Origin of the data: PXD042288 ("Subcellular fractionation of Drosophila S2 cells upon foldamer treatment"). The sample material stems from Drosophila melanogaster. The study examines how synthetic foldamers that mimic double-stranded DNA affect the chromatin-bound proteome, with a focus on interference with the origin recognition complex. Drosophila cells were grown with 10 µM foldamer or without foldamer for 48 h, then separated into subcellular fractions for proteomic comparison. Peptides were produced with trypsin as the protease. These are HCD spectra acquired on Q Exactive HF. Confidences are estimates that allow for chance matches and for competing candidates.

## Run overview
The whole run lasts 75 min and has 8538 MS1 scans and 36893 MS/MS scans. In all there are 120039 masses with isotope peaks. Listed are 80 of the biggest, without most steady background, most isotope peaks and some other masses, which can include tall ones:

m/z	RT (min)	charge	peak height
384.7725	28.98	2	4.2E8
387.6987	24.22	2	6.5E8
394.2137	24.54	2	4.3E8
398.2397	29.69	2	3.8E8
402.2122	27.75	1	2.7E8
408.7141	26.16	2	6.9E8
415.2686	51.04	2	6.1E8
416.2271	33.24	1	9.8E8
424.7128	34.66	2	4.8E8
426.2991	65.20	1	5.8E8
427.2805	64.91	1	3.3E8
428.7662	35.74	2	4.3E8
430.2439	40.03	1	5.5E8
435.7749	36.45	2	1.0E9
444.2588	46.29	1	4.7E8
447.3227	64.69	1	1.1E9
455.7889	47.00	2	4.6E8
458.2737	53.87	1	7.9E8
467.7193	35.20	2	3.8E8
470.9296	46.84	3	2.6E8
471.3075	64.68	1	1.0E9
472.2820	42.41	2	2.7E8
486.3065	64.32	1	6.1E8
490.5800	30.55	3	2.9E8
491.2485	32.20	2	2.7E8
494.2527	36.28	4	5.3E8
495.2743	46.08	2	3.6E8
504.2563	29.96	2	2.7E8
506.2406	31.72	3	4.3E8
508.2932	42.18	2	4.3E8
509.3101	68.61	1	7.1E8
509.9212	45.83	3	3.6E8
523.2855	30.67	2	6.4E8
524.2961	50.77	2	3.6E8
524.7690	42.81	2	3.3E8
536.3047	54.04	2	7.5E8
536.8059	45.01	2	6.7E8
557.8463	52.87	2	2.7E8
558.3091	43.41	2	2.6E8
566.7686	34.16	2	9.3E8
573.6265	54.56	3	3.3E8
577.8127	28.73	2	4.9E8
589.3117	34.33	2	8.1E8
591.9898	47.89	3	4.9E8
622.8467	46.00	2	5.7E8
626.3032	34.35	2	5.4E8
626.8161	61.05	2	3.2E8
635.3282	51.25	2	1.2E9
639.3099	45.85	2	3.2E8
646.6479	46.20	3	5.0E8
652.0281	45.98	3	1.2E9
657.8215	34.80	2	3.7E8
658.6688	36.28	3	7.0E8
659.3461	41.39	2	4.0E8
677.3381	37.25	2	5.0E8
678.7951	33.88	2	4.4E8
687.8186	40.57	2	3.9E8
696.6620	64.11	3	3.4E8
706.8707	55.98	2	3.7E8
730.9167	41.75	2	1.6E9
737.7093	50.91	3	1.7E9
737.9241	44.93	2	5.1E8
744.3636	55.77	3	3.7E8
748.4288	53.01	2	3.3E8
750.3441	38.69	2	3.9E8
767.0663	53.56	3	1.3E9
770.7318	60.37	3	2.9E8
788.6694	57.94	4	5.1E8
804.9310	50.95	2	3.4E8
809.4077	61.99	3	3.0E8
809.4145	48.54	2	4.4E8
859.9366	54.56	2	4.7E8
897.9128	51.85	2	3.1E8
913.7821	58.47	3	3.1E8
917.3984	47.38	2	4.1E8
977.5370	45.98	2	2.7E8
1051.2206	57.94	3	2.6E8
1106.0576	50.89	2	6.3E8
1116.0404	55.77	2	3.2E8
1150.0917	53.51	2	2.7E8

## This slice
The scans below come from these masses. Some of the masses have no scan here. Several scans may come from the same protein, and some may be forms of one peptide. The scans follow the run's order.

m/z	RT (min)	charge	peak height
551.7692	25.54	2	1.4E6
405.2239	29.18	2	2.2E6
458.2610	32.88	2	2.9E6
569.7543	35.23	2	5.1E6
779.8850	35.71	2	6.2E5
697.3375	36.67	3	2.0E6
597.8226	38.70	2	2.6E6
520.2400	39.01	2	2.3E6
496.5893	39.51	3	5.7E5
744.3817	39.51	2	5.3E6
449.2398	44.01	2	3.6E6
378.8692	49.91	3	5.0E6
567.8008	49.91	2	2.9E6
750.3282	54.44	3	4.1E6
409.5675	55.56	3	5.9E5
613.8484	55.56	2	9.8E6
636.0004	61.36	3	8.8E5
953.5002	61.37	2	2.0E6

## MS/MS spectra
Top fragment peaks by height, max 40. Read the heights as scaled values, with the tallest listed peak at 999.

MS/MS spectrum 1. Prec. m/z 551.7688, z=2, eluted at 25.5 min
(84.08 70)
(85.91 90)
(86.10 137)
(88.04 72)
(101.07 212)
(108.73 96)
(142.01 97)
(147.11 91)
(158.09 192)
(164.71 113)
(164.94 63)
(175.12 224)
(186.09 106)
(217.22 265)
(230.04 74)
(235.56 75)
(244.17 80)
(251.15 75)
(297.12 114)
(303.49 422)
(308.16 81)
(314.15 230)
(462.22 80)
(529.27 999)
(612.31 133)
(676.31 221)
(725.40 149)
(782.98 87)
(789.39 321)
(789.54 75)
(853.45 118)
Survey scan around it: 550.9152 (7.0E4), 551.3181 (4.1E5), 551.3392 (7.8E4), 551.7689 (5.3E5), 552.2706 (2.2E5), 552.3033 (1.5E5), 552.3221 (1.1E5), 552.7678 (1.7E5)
Likeliest peptide: NAQLM(ox)PGAER (0.99)
Fragment ions:
(84.08 70) [?]
(85.91 90) [?]
(86.10 137) [L/I immonium]
(88.04 72) [?]
(101.07 212) [Q immonium]
(108.73 96) [?]
(142.01 97) [?]
(147.11 91) [?]
(158.09 192) [a_2]
(164.71 113) [?]
(164.94 63) [?]
(175.12 224) [y_1]
(186.09 106) [b_2]
(217.22 265) [?]
(230.04 74) [?]
(235.56 75) [?]
(244.17 80) [?]
(251.15 75) [?]
(297.12 114) [b_3-NH3]
(303.49 422) [?]
(308.16 81) [?]
(314.15 230) [b_3]
(462.22 80) [?]
(529.27 999) [y_5]
(612.31 133) [y_6-CH4SO]
(676.31 221) [y_6]
(725.40 149) [y_7-CH4SO]
(782.98 87) [?]
(789.39 321) [y_7]
(789.54 75) [?]
(853.45 118) [y_8-CH4SO]

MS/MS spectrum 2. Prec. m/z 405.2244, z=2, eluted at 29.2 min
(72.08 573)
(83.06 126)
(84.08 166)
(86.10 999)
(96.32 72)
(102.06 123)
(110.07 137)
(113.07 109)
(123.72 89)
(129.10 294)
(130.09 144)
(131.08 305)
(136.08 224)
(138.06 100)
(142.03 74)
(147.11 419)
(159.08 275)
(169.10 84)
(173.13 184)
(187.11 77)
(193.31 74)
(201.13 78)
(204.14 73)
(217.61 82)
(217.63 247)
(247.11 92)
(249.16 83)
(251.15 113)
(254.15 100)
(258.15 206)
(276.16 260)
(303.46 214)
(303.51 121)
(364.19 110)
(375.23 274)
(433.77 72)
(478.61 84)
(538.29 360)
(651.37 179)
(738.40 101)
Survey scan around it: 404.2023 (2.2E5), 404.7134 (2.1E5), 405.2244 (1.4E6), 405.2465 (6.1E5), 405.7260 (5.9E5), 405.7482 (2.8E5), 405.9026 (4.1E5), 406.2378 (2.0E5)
Likeliest peptide: ASLYVEK (0.99)
Fragment ions:
(72.08 573) [V immonium]
(83.06 126) [?]
(84.08 166) [K-NH3 immonium]
(86.10 999) [L/I immonium]
(96.32 72) [?]
(102.06 123) [E immonium]
(110.07 137) [?]
(113.07 109) [?]
(123.72 89) [?]
(129.10 294) [y_1-H2O]
(130.09 144) [y_1-NH3]
(131.08 305) [a_2]
(136.08 224) [Y immonium]
(138.06 100) [?]
(142.03 74) [?]
(147.11 419) [y_1]
(159.08 275) [b_2]
(169.10 84) [?]
(173.13 184) [int SL-CO]
(187.11 77) [?]
(193.31 74) [?]
(201.13 78) [int SL]
(204.14 73) [?]
(217.61 82) [?]
(217.63 247) [?]
(247.11 92) [?]
(249.16 83) [?]
(251.15 113) [?]
(254.15 100) [b_3-H2O]
(258.15 206) [y_2-H2O]
(276.16 260) [y_2]
(303.46 214) [?]
(303.51 121) [?]
(364.19 110) [int SLY]
(375.23 274) [y_3]
(433.77 72) [?]
(478.61 84) [?]
(538.29 360) [y_4]
(651.37 179) [y_5]
(738.40 101) [?]

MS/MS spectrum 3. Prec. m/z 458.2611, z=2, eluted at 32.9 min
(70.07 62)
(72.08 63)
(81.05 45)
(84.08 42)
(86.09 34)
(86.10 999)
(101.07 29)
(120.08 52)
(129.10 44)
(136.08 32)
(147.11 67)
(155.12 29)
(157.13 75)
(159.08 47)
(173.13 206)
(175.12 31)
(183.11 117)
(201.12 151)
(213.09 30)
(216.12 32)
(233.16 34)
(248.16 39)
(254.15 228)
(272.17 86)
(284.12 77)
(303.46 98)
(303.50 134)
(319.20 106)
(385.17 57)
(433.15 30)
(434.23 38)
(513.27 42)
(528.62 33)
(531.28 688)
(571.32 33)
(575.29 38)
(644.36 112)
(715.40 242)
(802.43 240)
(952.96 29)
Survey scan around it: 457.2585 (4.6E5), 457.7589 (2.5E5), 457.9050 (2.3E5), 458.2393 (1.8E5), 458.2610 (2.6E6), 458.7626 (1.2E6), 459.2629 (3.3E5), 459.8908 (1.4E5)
Likeliest peptide: LSALPDATK (0.99)
Fragment ions:
(70.07 62) [P immonium]
(72.08 63) [?]
(81.05 45) [?]
(84.08 42) [K-NH3 immonium]
(86.09 34) [?]
(86.10 999) [L/I immonium]
(101.07 29) [?]
(120.08 52) [?]
(129.10 44) [y_1-H2O]
(136.08 32) [?]
(147.11 67) [y_1]
(155.12 29) [?]
(157.13 75) [?]
(159.08 47) [int SA]
(173.13 206) [a_2]
(175.12 31) [?]
(183.11 117) [b_2-H2O]
(201.12 151) [b_2]
(213.09 30) [int PD]
(216.12 32) [?]
(233.16 34) [?]
(248.16 39) [y_2]
(254.15 228) [b_3-H2O]
(272.17 86) [?]
(284.12 77) [int PDA]
(303.46 98) [?]
(303.50 134) [?]
(319.20 106) [y_3]
(385.17 57) [int PDAT]
(433.15 30) [?]
(434.23 38) [y_4]
(513.27 42) [y_5-H2O]
(528.62 33) [?]
(531.28 688) [y_5]
(571.32 33) [?]
(575.29 38) [?]
(644.36 112) [y_6]
(715.40 242) [y_7]
(802.43 240) [y_8]
(952.96 29) [?]

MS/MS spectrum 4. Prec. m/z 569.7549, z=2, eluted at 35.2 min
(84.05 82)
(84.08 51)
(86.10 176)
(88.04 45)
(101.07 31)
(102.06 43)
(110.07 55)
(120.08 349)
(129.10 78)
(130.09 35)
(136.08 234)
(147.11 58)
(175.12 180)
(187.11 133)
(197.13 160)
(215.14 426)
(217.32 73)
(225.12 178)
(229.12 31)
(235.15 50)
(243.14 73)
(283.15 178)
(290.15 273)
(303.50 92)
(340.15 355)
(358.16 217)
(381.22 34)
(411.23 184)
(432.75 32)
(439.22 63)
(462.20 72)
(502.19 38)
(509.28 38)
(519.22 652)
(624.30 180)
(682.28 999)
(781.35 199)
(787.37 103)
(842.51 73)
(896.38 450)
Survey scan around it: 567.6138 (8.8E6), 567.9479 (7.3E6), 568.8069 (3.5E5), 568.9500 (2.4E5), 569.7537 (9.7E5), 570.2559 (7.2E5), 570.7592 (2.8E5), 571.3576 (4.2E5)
Likeliest peptide: ELDVYGGDDR (0.99)
Fragment ions:
(84.05 82) [E-H2O immonium]
(84.08 51) [?]
(86.10 176) [L/I immonium]
(88.04 45) [D immonium]
(101.07 31) [?]
(102.06 43) [a_1]
(110.07 55) [?]
(120.08 349) [?]
(129.10 78) [?]
(130.09 35) [?]
(136.08 234) [Y immonium]
(147.11 58) [?]
(175.12 180) [y_1]
(187.11 133) [?]
(197.13 160) [?]
(215.14 426) [a_2]
(217.32 73) [?]
(225.12 178) [b_2-H2O]
(229.12 31) [int LD]
(235.15 50) [?]
(243.14 73) [b_2]
(283.15 178) [?]
(290.15 273) [y_2]
(303.50 92) [?]
(340.15 355) [b_3-H2O]
(358.16 217) [b_3]
(381.22 34) [?]
(411.23 184) [?]
(432.75 32) [?]
(439.22 63) [b_4-H2O]
(462.20 72) [y_4]
(502.19 38) [y_5-NH3]
(509.28 38) [?]
(519.22 652) [y_5]
(624.30 180) [?]
(682.28 999) [y_6]
(781.35 199) [y_7]
(787.37 103) [?]
(842.51 73) [?]
(896.38 450) [y_8]

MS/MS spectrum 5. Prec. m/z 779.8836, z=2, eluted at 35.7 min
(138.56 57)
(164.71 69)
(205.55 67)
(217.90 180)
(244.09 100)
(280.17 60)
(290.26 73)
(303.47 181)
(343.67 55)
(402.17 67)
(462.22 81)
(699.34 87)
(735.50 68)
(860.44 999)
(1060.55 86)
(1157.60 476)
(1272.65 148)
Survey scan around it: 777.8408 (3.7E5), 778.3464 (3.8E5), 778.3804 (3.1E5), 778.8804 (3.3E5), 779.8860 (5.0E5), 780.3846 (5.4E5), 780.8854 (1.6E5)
Likeliest peptide: ASQDPTVPSTIGEEK (0.90)
Fragment ions:
(138.56 57) [?]
(164.71 69) [?]
(205.55 67) [?]
(217.90 180) [?]
(244.09 100) [int QD]
(280.17 60) [?]
(290.26 73) [?]
(303.47 181) [?]
(343.67 55) [?]
(402.17 67) [b_4]
(462.22 81) [y_4]
(699.34 87) [b_7]
(735.50 68) [?]
(860.44 999) [y_8]
(1060.55 86) [y_10]
(1157.60 476) [y_11]
(1272.65 148) [y_12]

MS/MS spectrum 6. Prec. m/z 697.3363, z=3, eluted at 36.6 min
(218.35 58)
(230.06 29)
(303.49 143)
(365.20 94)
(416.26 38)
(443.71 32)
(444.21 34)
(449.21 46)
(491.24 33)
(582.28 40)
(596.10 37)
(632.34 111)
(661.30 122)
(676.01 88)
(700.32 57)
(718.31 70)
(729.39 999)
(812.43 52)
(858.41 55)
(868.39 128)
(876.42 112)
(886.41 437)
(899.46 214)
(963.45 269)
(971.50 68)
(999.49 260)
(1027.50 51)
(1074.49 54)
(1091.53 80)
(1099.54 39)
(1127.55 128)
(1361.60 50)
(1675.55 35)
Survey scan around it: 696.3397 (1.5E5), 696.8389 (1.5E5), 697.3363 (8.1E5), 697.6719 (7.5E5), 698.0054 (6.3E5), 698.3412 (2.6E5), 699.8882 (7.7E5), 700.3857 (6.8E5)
Likeliest peptide: EYRPDGPALQSM(ox)PSEQIR (0.99)
Fragment ions:
(218.35 58) [?]
(230.06 29) [?]
(303.49 143) [?]
(365.20 94) [y_6++]
(416.26 38) [y_3]
(443.71 32) [b_8++]
(444.21 34) [b_8++ M+1]
(449.21 46) [b_3]
(491.24 33) [b_9-H2O++]
(582.28 40) [?]
(596.10 37) [?]
(632.34 111) [y_5]
(661.30 122) [b_5]
(676.01 88) [p-CH4SO+++]
(700.32 57) [b_6-H2O]
(718.31 70) [b_6]
(729.39 999) [y_6]
(812.43 52) [y_7-CH4SO]
(858.41 55) [y_7-H2O]
(868.39 128) [b_8-H2O]
(876.42 112) [y_7]
(886.41 437) [b_8]
(899.46 214) [y_16++]
(963.45 269) [y_8]
(971.50 68) [a_9]
(999.49 260) [b_9]
(1027.50 51) [?]
(1074.49 54) [y_9-NH3]
(1091.53 80) [?]
(1099.54 39) [?]
(1127.55 128) [b_10]
(1361.60 50) [?]
(1675.55 35) [?]

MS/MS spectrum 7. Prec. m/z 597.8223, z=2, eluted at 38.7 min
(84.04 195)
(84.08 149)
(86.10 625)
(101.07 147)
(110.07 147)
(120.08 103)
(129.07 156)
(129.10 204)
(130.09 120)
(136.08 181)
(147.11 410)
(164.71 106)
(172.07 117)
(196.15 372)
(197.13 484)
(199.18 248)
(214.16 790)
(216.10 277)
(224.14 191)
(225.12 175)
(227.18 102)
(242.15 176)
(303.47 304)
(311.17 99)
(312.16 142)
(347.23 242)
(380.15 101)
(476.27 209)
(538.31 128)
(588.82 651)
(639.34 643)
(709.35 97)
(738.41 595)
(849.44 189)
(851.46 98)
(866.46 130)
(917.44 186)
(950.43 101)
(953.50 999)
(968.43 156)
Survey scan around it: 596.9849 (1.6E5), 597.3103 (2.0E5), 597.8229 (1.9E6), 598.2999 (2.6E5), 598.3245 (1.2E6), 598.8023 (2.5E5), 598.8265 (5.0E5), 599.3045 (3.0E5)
Likeliest peptide: QISQVYESIK (0.99)
Fragment ions:
(84.04 195) [E-H2O immonium]
(84.08 149) [K-NH3 immonium]
(86.10 625) [L/I immonium]
(101.07 147) [a_1]
(110.07 147) [?]
(120.08 103) [?]
(129.07 156) [?]
(129.10 204) [y_1-H2O]
(130.09 120) [y_1-NH3]
(136.08 181) [Y immonium]
(147.11 410) [y_1]
(164.71 106) [?]
(172.07 117) [?]
(196.15 372) [?]
(197.13 484) [?]
(199.18 248) [?]
(214.16 790) [a_2]
(216.10 277) [int SQ]
(224.14 191) [b_2-H2O]
(225.12 175) [b_2-NH3]
(227.18 102) [?]
(242.15 176) [b_2]
(303.47 304) [?]
(311.17 99) [b_3-H2O]
(312.16 142) [b_3-NH3]
(347.23 242) [y_3]
(380.15 101) [int YES]
(476.27 209) [y_4]
(538.31 128) [?]
(588.82 651) [p-H2O++]
(639.34 643) [y_5]
(709.35 97) [?]
(738.41 595) [y_6]
(849.44 189) [y_7-NH3]
(851.46 98) [?]
(866.46 130) [y_7]
(917.44 186) [b_8-H2O]
(950.43 101) [?]
(953.50 999) [y_8]
(968.43 156) [?]

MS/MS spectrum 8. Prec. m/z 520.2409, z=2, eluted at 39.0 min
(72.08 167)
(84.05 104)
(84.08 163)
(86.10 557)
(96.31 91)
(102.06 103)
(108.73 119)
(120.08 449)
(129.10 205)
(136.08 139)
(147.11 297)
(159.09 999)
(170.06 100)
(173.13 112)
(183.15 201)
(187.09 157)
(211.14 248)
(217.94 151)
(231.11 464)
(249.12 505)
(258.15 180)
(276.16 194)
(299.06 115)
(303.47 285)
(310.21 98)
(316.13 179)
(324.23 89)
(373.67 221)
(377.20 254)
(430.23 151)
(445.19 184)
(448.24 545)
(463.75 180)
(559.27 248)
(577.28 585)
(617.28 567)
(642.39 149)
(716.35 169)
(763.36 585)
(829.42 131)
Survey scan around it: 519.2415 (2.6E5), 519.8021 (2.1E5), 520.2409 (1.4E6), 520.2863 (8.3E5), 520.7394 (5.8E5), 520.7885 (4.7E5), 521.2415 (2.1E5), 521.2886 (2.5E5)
Likeliest peptide: EFWEATEK (0.99)
Fragment ions:
(72.08 167) [?]
(84.05 104) [E-H2O immonium]
(84.08 163) [K-NH3 immonium]
(86.10 557) [?]
(96.31 91) [?]
(102.06 103) [a_1]
(108.73 119) [?]
(120.08 449) [F immonium]
(129.10 205) [y_1-H2O]
(136.08 139) [?]
(147.11 297) [y_1]
(159.09 999) [W immonium]
(170.06 100) [?]
(173.13 112) [?]
(183.15 201) [?]
(187.09 157) [?]
(211.14 248) [?]
(217.94 151) [?]
(231.11 464) [?]
(249.12 505) [a_2]
(258.15 180) [y_2-H2O]
(276.16 194) [y_2]
(299.06 115) [?]
(303.47 285) [?]
(310.21 98) [?]
(316.13 179) [int WE]
(324.23 89) [?]
(373.67 221) [y_6-NH3++]
(377.20 254) [y_3]
(430.23 151) [y_4-H2O]
(445.19 184) [b_3-H2O]
(448.24 545) [y_4]
(463.75 180) [?]
(559.27 248) [y_5-H2O]
(577.28 585) [y_5]
(617.28 567) [?]
(642.39 149) [?]
(716.35 169) [?]
(763.36 585) [y_6]
(829.42 131) [?]

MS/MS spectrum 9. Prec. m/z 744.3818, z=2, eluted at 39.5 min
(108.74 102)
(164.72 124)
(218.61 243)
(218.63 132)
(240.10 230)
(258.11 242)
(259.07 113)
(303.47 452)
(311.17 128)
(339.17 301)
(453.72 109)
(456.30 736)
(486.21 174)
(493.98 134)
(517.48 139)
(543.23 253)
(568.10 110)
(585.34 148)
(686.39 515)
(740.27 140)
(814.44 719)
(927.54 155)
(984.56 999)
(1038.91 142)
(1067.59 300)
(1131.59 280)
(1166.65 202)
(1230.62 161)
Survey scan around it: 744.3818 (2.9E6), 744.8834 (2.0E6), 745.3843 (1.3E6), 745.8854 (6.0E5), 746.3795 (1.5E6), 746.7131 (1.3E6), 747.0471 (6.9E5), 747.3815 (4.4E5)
Likeliest peptide: EQVM(ox)GLQTEPLAR (0.99)
Fragment ions:
(108.74 102) [?]
(164.72 124) [?]
(218.61 243) [?]
(218.63 132) [?]
(240.10 230) [b_2-H2O]
(258.11 242) [b_2]
(259.07 113) [?]
(303.47 452) [?]
(311.17 128) [?]
(339.17 301) [b_3-H2O]
(453.72 109) [?]
(456.30 736) [y_4]
(486.21 174) [b_4-H2O]
(493.98 134) [?]
(517.48 139) [?]
(543.23 253) [b_5-H2O]
(568.10 110) [?]
(585.34 148) [y_5]
(686.39 515) [y_6]
(740.27 140) [?]
(814.44 719) [y_7]
(927.54 155) [y_8]
(984.56 999) [y_9]
(1038.91 142) [?]
(1067.59 300) [y_10-CH4SO]
(1131.59 280) [y_10]
(1166.65 202) [?]
(1230.62 161) [?]

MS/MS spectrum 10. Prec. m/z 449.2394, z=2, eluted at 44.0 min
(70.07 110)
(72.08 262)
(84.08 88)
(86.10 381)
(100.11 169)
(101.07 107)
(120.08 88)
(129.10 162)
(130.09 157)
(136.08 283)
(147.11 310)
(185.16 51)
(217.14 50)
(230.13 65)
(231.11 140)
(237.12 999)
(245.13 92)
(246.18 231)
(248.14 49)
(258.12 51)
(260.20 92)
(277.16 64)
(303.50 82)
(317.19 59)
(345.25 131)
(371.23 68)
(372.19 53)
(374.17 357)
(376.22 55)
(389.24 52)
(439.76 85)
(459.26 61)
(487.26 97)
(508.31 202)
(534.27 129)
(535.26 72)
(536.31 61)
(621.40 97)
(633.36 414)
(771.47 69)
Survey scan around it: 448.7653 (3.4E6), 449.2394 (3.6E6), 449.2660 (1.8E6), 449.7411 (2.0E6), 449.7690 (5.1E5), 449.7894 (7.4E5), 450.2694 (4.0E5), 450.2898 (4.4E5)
Likeliest peptide: TYPFEIK (0.99)
Fragment ions:
(70.07 110) [P immonium]
(72.08 262) [?]
(84.08 88) [K-NH3 immonium]
(86.10 381) [L/I immonium]
(100.11 169) [?]
(101.07 107) [?]
(120.08 88) [F immonium]
(129.10 162) [y_1-H2O]
(130.09 157) [y_1-NH3]
(136.08 283) [Y immonium]
(147.11 310) [y_1]
(185.16 51) [?]
(217.14 50) [int PF-CO]
(230.13 65) [?]
(231.11 140) [?]
(237.12 999) [a_2]
(245.13 92) [int PF]
(246.18 231) [?]
(248.14 49) [?]
(258.12 51) [?]
(260.20 92) [y_2]
(277.16 64) [?]
(303.50 82) [?]
(317.19 59) [y_5++]
(345.25 131) [?]
(371.23 68) [?]
(372.19 53) [?]
(374.17 357) [int PFE]
(376.22 55) [?]
(389.24 52) [y_3]
(439.76 85) [?]
(459.26 61) [?]
(487.26 97) [int PFEI]
(508.31 202) [?]
(534.27 129) [?]
(535.26 72) [?]
(536.31 61) [y_4]
(621.40 97) [?]
(633.36 414) [y_5]
(771.47 69) [?]

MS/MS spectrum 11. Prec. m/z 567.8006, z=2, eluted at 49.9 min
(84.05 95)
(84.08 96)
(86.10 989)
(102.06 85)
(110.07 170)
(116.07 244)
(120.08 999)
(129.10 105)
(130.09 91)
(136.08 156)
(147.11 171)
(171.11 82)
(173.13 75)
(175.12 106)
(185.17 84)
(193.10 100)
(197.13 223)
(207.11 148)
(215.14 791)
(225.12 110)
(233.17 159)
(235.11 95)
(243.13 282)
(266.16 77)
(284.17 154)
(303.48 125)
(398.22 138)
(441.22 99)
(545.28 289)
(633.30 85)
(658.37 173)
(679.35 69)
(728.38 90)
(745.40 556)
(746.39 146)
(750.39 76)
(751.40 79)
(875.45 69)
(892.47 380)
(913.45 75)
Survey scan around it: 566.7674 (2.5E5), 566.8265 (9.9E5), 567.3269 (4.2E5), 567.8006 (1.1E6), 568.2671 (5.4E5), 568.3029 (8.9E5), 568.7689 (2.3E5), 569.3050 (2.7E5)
Likeliest peptide: ELFSLFNHK (0.99)
Fragment ions:
(84.05 95) [E-H2O immonium]
(84.08 96) [K-NH3 immonium]
(86.10 989) [L/I immonium]
(102.06 85) [a_1]
(110.07 170) [H immonium]
(116.07 244) [?]
(120.08 999) [F immonium]
(129.10 105) [y_1-H2O]
(130.09 91) [y_1-NH3]
(136.08 156) [?]
(147.11 171) [y_1]
(171.11 82) [?]
(173.13 75) [?]
(175.12 106) [?]
(185.17 84) [?]
(193.10 100) [?]
(197.13 223) [?]
(207.11 148) [int FS-CO]
(215.14 791) [a_2]
(225.12 110) [b_2-H2O]
(233.17 159) [?]
(235.11 95) [int FS]
(243.13 282) [b_2]
(266.16 77) [y_2-H2O]
(284.17 154) [y_2]
(303.48 125) [?]
(398.22 138) [y_3]
(441.22 99) [?]
(545.28 289) [y_4]
(633.30 85) [?]
(658.37 173) [y_5]
(679.35 69) [?]
(728.38 90) [y_6-NH3]
(745.40 556) [y_6]
(746.39 146) [?]
(750.39 76) [?]
(751.40 79) [?]
(875.45 69) [y_7-NH3]
(892.47 380) [y_7]
(913.45 75) [?]

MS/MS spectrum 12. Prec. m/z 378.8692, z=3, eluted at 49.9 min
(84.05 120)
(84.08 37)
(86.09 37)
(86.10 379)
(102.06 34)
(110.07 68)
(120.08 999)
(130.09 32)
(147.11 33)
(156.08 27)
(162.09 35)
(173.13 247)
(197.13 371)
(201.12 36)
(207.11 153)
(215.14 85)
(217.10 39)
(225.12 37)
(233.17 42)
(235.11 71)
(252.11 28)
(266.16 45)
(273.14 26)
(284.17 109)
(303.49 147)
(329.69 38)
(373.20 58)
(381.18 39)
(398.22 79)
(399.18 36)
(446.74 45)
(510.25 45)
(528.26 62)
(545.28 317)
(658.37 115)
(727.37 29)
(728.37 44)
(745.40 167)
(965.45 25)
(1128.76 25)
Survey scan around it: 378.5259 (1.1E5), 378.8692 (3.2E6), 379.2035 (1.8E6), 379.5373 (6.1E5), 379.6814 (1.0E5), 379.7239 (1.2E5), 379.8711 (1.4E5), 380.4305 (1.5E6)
Same neutral mass as scan 11, in a different charge state and at about the same time. Recurring here: that scan's y_1, y_2, y_3, y_4, y_5 and y_6.
Likeliest peptide: ELFSLFNHK (0.99)
Fragment ions:
(84.05 120) [E-H2O immonium]
(84.08 37) [K-NH3 immonium]
(86.09 37) [?]
(86.10 379) [L/I immonium]
(102.06 34) [a_1]
(110.07 68) [H immonium]
(120.08 999) [F immonium]
(130.09 32) [y_1-NH3]
(147.11 33) [y_1]
(156.08 27) [?]
(162.09 35) [?]
(173.13 247) [int SL-CO]
(197.13 371) [?]
(201.12 36) [int SL]
(207.11 153) [int FS-CO]
(215.14 85) [a_2]
(217.10 39) [int FS-H2O]
(225.12 37) [b_2-H2O]
(233.17 42) [?]
(235.11 71) [int FS]
(252.11 28) [int NH]
(266.16 45) [y_2-H2O]
(273.14 26) [y_4++]
(284.17 109) [y_2]
(303.49 147) [?]
(329.69 38) [y_5++]
(373.20 58) [y_6++]
(381.18 39) [?]
(398.22 79) [y_3]
(399.18 36) [int FNH]
(446.74 45) [y_7++]
(510.25 45) [?]
(528.26 62) [y_4-NH3]
(545.28 317) [y_4]
(658.37 115) [y_5]
(727.37 29) [?]
(728.37 44) [y_6-NH3]
(745.40 167) [y_6]
(965.45 25) [?]
(1128.76 25) [?]

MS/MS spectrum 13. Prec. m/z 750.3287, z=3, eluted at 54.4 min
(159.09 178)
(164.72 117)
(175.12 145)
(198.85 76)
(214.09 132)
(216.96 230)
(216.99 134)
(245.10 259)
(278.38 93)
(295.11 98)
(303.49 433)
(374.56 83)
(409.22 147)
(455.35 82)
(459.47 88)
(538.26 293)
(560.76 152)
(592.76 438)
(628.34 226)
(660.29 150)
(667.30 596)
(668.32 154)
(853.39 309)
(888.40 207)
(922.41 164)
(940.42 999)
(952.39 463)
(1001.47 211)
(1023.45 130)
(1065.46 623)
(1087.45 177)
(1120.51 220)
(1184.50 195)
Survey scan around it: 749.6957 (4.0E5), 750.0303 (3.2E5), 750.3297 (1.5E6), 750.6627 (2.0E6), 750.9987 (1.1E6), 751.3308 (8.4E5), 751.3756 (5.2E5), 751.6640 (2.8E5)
Likeliest peptide: FM(ox)VEHYELPM(ox)SWEEYAR (0.99)
Fragment ions:
(159.09 178) [W immonium]
(164.72 117) [?]
(175.12 145) [y_1]
(198.85 76) [?]
(214.09 132) [?]
(216.96 230) [?]
(216.99 134) [?]
(245.10 259) [int PM(ox)]
(278.38 93) [?]
(295.11 98) [b_2]
(303.49 433) [?]
(374.56 83) [?]
(409.22 147) [y_3]
(455.35 82) [?]
(459.47 88) [?]
(538.26 293) [y_4]
(560.76 152) [y_9-CH4SO++]
(592.76 438) [y_9++]
(628.34 226) [?]
(660.29 150) [b_5]
(667.30 596) [y_5]
(668.32 154) [?]
(853.39 309) [y_6]
(888.40 207) [b_7-CH4SO]
(922.41 164) [y_7-H2O]
(940.42 999) [y_7]
(952.39 463) [b_7]
(1001.47 211) [b_8-CH4SO]
(1023.45 130) [y_8-CH4SO]
(1065.46 623) [b_8]
(1087.45 177) [y_8]
(1120.51 220) [y_9-CH4SO]
(1184.50 195) [y_9]

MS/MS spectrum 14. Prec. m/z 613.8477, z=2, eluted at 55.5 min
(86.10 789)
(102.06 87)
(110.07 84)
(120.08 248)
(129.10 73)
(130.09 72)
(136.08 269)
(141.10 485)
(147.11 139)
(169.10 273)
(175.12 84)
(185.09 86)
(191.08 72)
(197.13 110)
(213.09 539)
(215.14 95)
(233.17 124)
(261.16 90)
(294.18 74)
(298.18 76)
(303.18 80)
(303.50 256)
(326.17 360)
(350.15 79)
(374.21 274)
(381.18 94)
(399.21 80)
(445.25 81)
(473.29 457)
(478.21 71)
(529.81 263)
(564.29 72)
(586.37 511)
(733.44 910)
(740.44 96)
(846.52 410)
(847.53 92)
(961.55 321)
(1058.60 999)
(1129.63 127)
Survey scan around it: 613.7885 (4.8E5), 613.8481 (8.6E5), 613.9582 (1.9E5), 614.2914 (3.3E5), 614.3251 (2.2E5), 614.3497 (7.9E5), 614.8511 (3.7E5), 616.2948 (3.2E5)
Likeliest peptide: PAPDIFLVAAGR (0.99)
Fragment ions:
(86.10 789) [L/I immonium]
(102.06 87) [?]
(110.07 84) [?]
(120.08 248) [F immonium]
(129.10 73) [?]
(130.09 72) [?]
(136.08 269) [?]
(141.10 485) [a_2]
(147.11 139) [?]
(169.10 273) [b_2]
(175.12 84) [y_1]
(185.09 86) [int PD-CO]
(191.08 72) [?]
(197.13 110) [?]
(213.09 539) [int PD]
(215.14 95) [?]
(233.17 124) [int IF-CO]
(261.16 90) [int IF]
(294.18 74) [?]
(298.18 76) [?]
(303.18 80) [y_3]
(303.50 256) [?]
(326.17 360) [int PDI]
(350.15 79) [?]
(374.21 274) [y_4]
(381.18 94) [b_4]
(399.21 80) [?]
(445.25 81) [?]
(473.29 457) [y_5]
(478.21 71) [?]
(529.81 263) [y_10++]
(564.29 72) [?]
(586.37 511) [y_6]
(733.44 910) [y_7]
(740.44 96) [?]
(846.52 410) [y_8]
(847.53 92) [?]
(961.55 321) [y_9]
(1058.60 999) [y_10]
(1129.63 127) [y_11]

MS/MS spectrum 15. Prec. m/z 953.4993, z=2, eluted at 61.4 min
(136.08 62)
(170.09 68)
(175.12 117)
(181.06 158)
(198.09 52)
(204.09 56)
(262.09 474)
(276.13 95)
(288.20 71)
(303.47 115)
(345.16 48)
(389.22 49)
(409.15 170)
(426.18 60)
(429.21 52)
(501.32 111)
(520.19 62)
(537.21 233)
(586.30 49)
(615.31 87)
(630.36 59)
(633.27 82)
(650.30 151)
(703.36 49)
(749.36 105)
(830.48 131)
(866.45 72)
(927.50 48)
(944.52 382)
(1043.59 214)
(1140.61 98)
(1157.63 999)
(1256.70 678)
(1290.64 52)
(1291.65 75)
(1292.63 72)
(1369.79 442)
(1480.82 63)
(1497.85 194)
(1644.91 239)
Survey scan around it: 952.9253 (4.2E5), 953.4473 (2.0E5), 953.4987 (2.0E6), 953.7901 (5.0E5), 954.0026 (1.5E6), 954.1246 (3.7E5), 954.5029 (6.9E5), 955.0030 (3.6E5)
Likeliest peptide: NM(ox)FQLVNVNSLENVIR (0.99)
Fragment ions:
(136.08 62) [?]
(170.09 68) [?]
(175.12 117) [y_1]
(181.06 158) [?]
(198.09 52) [b_2-CH4SO]
(204.09 56) [?]
(262.09 474) [b_2]
(276.13 95) [int FQ]
(288.20 71) [y_2]
(303.47 115) [?]
(345.16 48) [b_3-CH4SO]
(389.22 49) [int FQL]
(409.15 170) [b_3]
(426.18 60) [?]
(429.21 52) [?]
(501.32 111) [y_4]
(520.19 62) [b_4-NH3]
(537.21 233) [b_4]
(586.30 49) [b_5-CH4SO]
(615.31 87) [?]
(630.36 59) [y_5]
(633.27 82) [b_5-NH3]
(650.30 151) [b_5]
(703.36 49) [?]
(749.36 105) [b_6]
(830.48 131) [y_7]
(866.45 72) [?]
(927.50 48) [y_8-NH3]
(944.52 382) [y_8]
(1043.59 214) [y_9]
(1140.61 98) [y_10-NH3]
(1157.63 999) [y_10]
(1256.70 678) [y_11]
(1290.64 52) [?]
(1291.65 75) [?]
(1292.63 72) [?]
(1369.79 442) [y_12]
(1480.82 63) [y_13-NH3]
(1497.85 194) [y_13]
(1644.91 239) [y_14]

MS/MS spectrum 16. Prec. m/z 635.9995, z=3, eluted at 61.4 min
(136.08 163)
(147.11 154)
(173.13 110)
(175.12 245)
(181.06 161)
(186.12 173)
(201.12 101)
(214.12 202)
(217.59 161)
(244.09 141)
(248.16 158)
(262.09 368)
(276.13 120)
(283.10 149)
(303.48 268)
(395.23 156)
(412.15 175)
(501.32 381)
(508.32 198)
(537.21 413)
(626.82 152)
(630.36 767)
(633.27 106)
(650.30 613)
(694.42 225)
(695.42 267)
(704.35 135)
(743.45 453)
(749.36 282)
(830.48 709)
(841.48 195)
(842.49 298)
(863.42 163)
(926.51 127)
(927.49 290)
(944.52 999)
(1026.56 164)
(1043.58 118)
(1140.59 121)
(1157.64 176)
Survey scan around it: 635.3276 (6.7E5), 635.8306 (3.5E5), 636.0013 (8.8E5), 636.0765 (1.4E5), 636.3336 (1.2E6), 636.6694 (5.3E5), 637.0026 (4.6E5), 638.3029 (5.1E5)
The same neutral mass as scan 15, in a different charge state and at about the same time. Recurring here: scan 15's b_6, y_1, y_4, y_5, y_7, y_8, y_9 and y_10.
Likeliest peptide: NM(ox)FQLVNVNSLENVIR (0.99)
Fragment ions:
(136.08 163) [?]
(147.11 154) [?]
(173.13 110) [int SL-CO]
(175.12 245) [y_1]
(181.06 161) [?]
(186.12 173) [int VN-CO]
(201.12 101) [int SL]
(214.12 202) [int VN]
(217.59 161) [?]
(244.09 141) [int EN]
(248.16 158) [?]
(262.09 368) [b_2]
(276.13 120) [int FQ]
(283.10 149) [?]
(303.48 268) [?]
(395.23 156) [?]
(412.15 175) [?]
(501.32 381) [y_4]
(508.32 198) [?]
(537.21 413) [b_4]
(626.82 152) [?]
(630.36 767) [y_5]
(633.27 106) [b_5-NH3]
(650.30 613) [b_5]
(694.42 225) [?]
(695.42 267) [?]
(704.35 135) [?]
(743.45 453) [y_6]
(749.36 282) [b_6]
(830.48 709) [y_7]
(841.48 195) [?]
(842.49 298) [?]
(863.42 163) [b_7]
(926.51 127) [y_8-H2O]
(927.49 290) [y_8-NH3]
(944.52 999) [y_8]
(1026.56 164) [y_9-NH3]
(1043.58 118) [y_9]
(1140.59 121) [?]
(1157.64 176) [y_10]

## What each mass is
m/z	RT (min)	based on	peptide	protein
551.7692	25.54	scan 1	NAQLM(ox)PGAER	Gs1l
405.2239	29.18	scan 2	ASLYVEK	eIF3a
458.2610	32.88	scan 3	LSALPDATK	hydroxyacylglutathione hydrolase (H1UUD4)
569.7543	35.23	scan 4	ELDVYGGDDR	hydroxyacylglutathione hydrolase (H1UUD4)
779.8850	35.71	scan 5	ASQDPTVPSTIGEEK	hydroxyacylglutathione hydrolase (H1UUD4)
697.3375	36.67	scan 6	EYRPDGPALQSM(ox)PSEQIR	eIF3a
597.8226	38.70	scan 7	QISQVYESIK	eIF3a
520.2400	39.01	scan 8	EFWEATEK	eIF3a
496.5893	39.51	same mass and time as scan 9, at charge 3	EQVM(ox)GLQTEPLAR	Gs1l
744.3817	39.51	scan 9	EQVM(ox)GLQTEPLAR	Gs1l
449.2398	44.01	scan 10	TYPFEIK	Gs1l
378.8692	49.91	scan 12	ELFSLFNHK	Gs1l
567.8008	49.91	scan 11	ELFSLFNHK	Gs1l
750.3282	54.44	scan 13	FM(ox)VEHYELPM(ox)SWEEYAR	Gs1l
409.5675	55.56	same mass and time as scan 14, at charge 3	PAPDIFLVAAGR	Gs1l
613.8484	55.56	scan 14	PAPDIFLVAAGR	Gs1l
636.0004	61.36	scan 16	NM(ox)FQLVNVNSLENVIR	eIF3a
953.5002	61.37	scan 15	NM(ox)FQLVNVNSLENVIR	eIF3a

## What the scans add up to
- Scans 1, 9, 10, 11, 12, 13 and 14: 6 peptides of Probable pseudouridine-5'-phosphatase (Gs1l, Q94529). These scans cover residues 41-77, 89-98, 130-138 and 152-163 of its 231 residues.
- Scans 2, 6, 7, 8, 15 and 16: 5 peptides of Eukaryotic translation initiation factor 3 subunit A (eIF3a, Q9VN25). These scans cover residues 78-93, 445-454, 506-523, 726-733 and 772-778 of its 1140 residues.
- Scans 3, 4 and 5: 3 peptides of hydroxyacylglutathione hydrolase (CG4365-RC, H1UUD4). These scans cover residues 174-183, 262-270 and 307-321 of its 360 residues.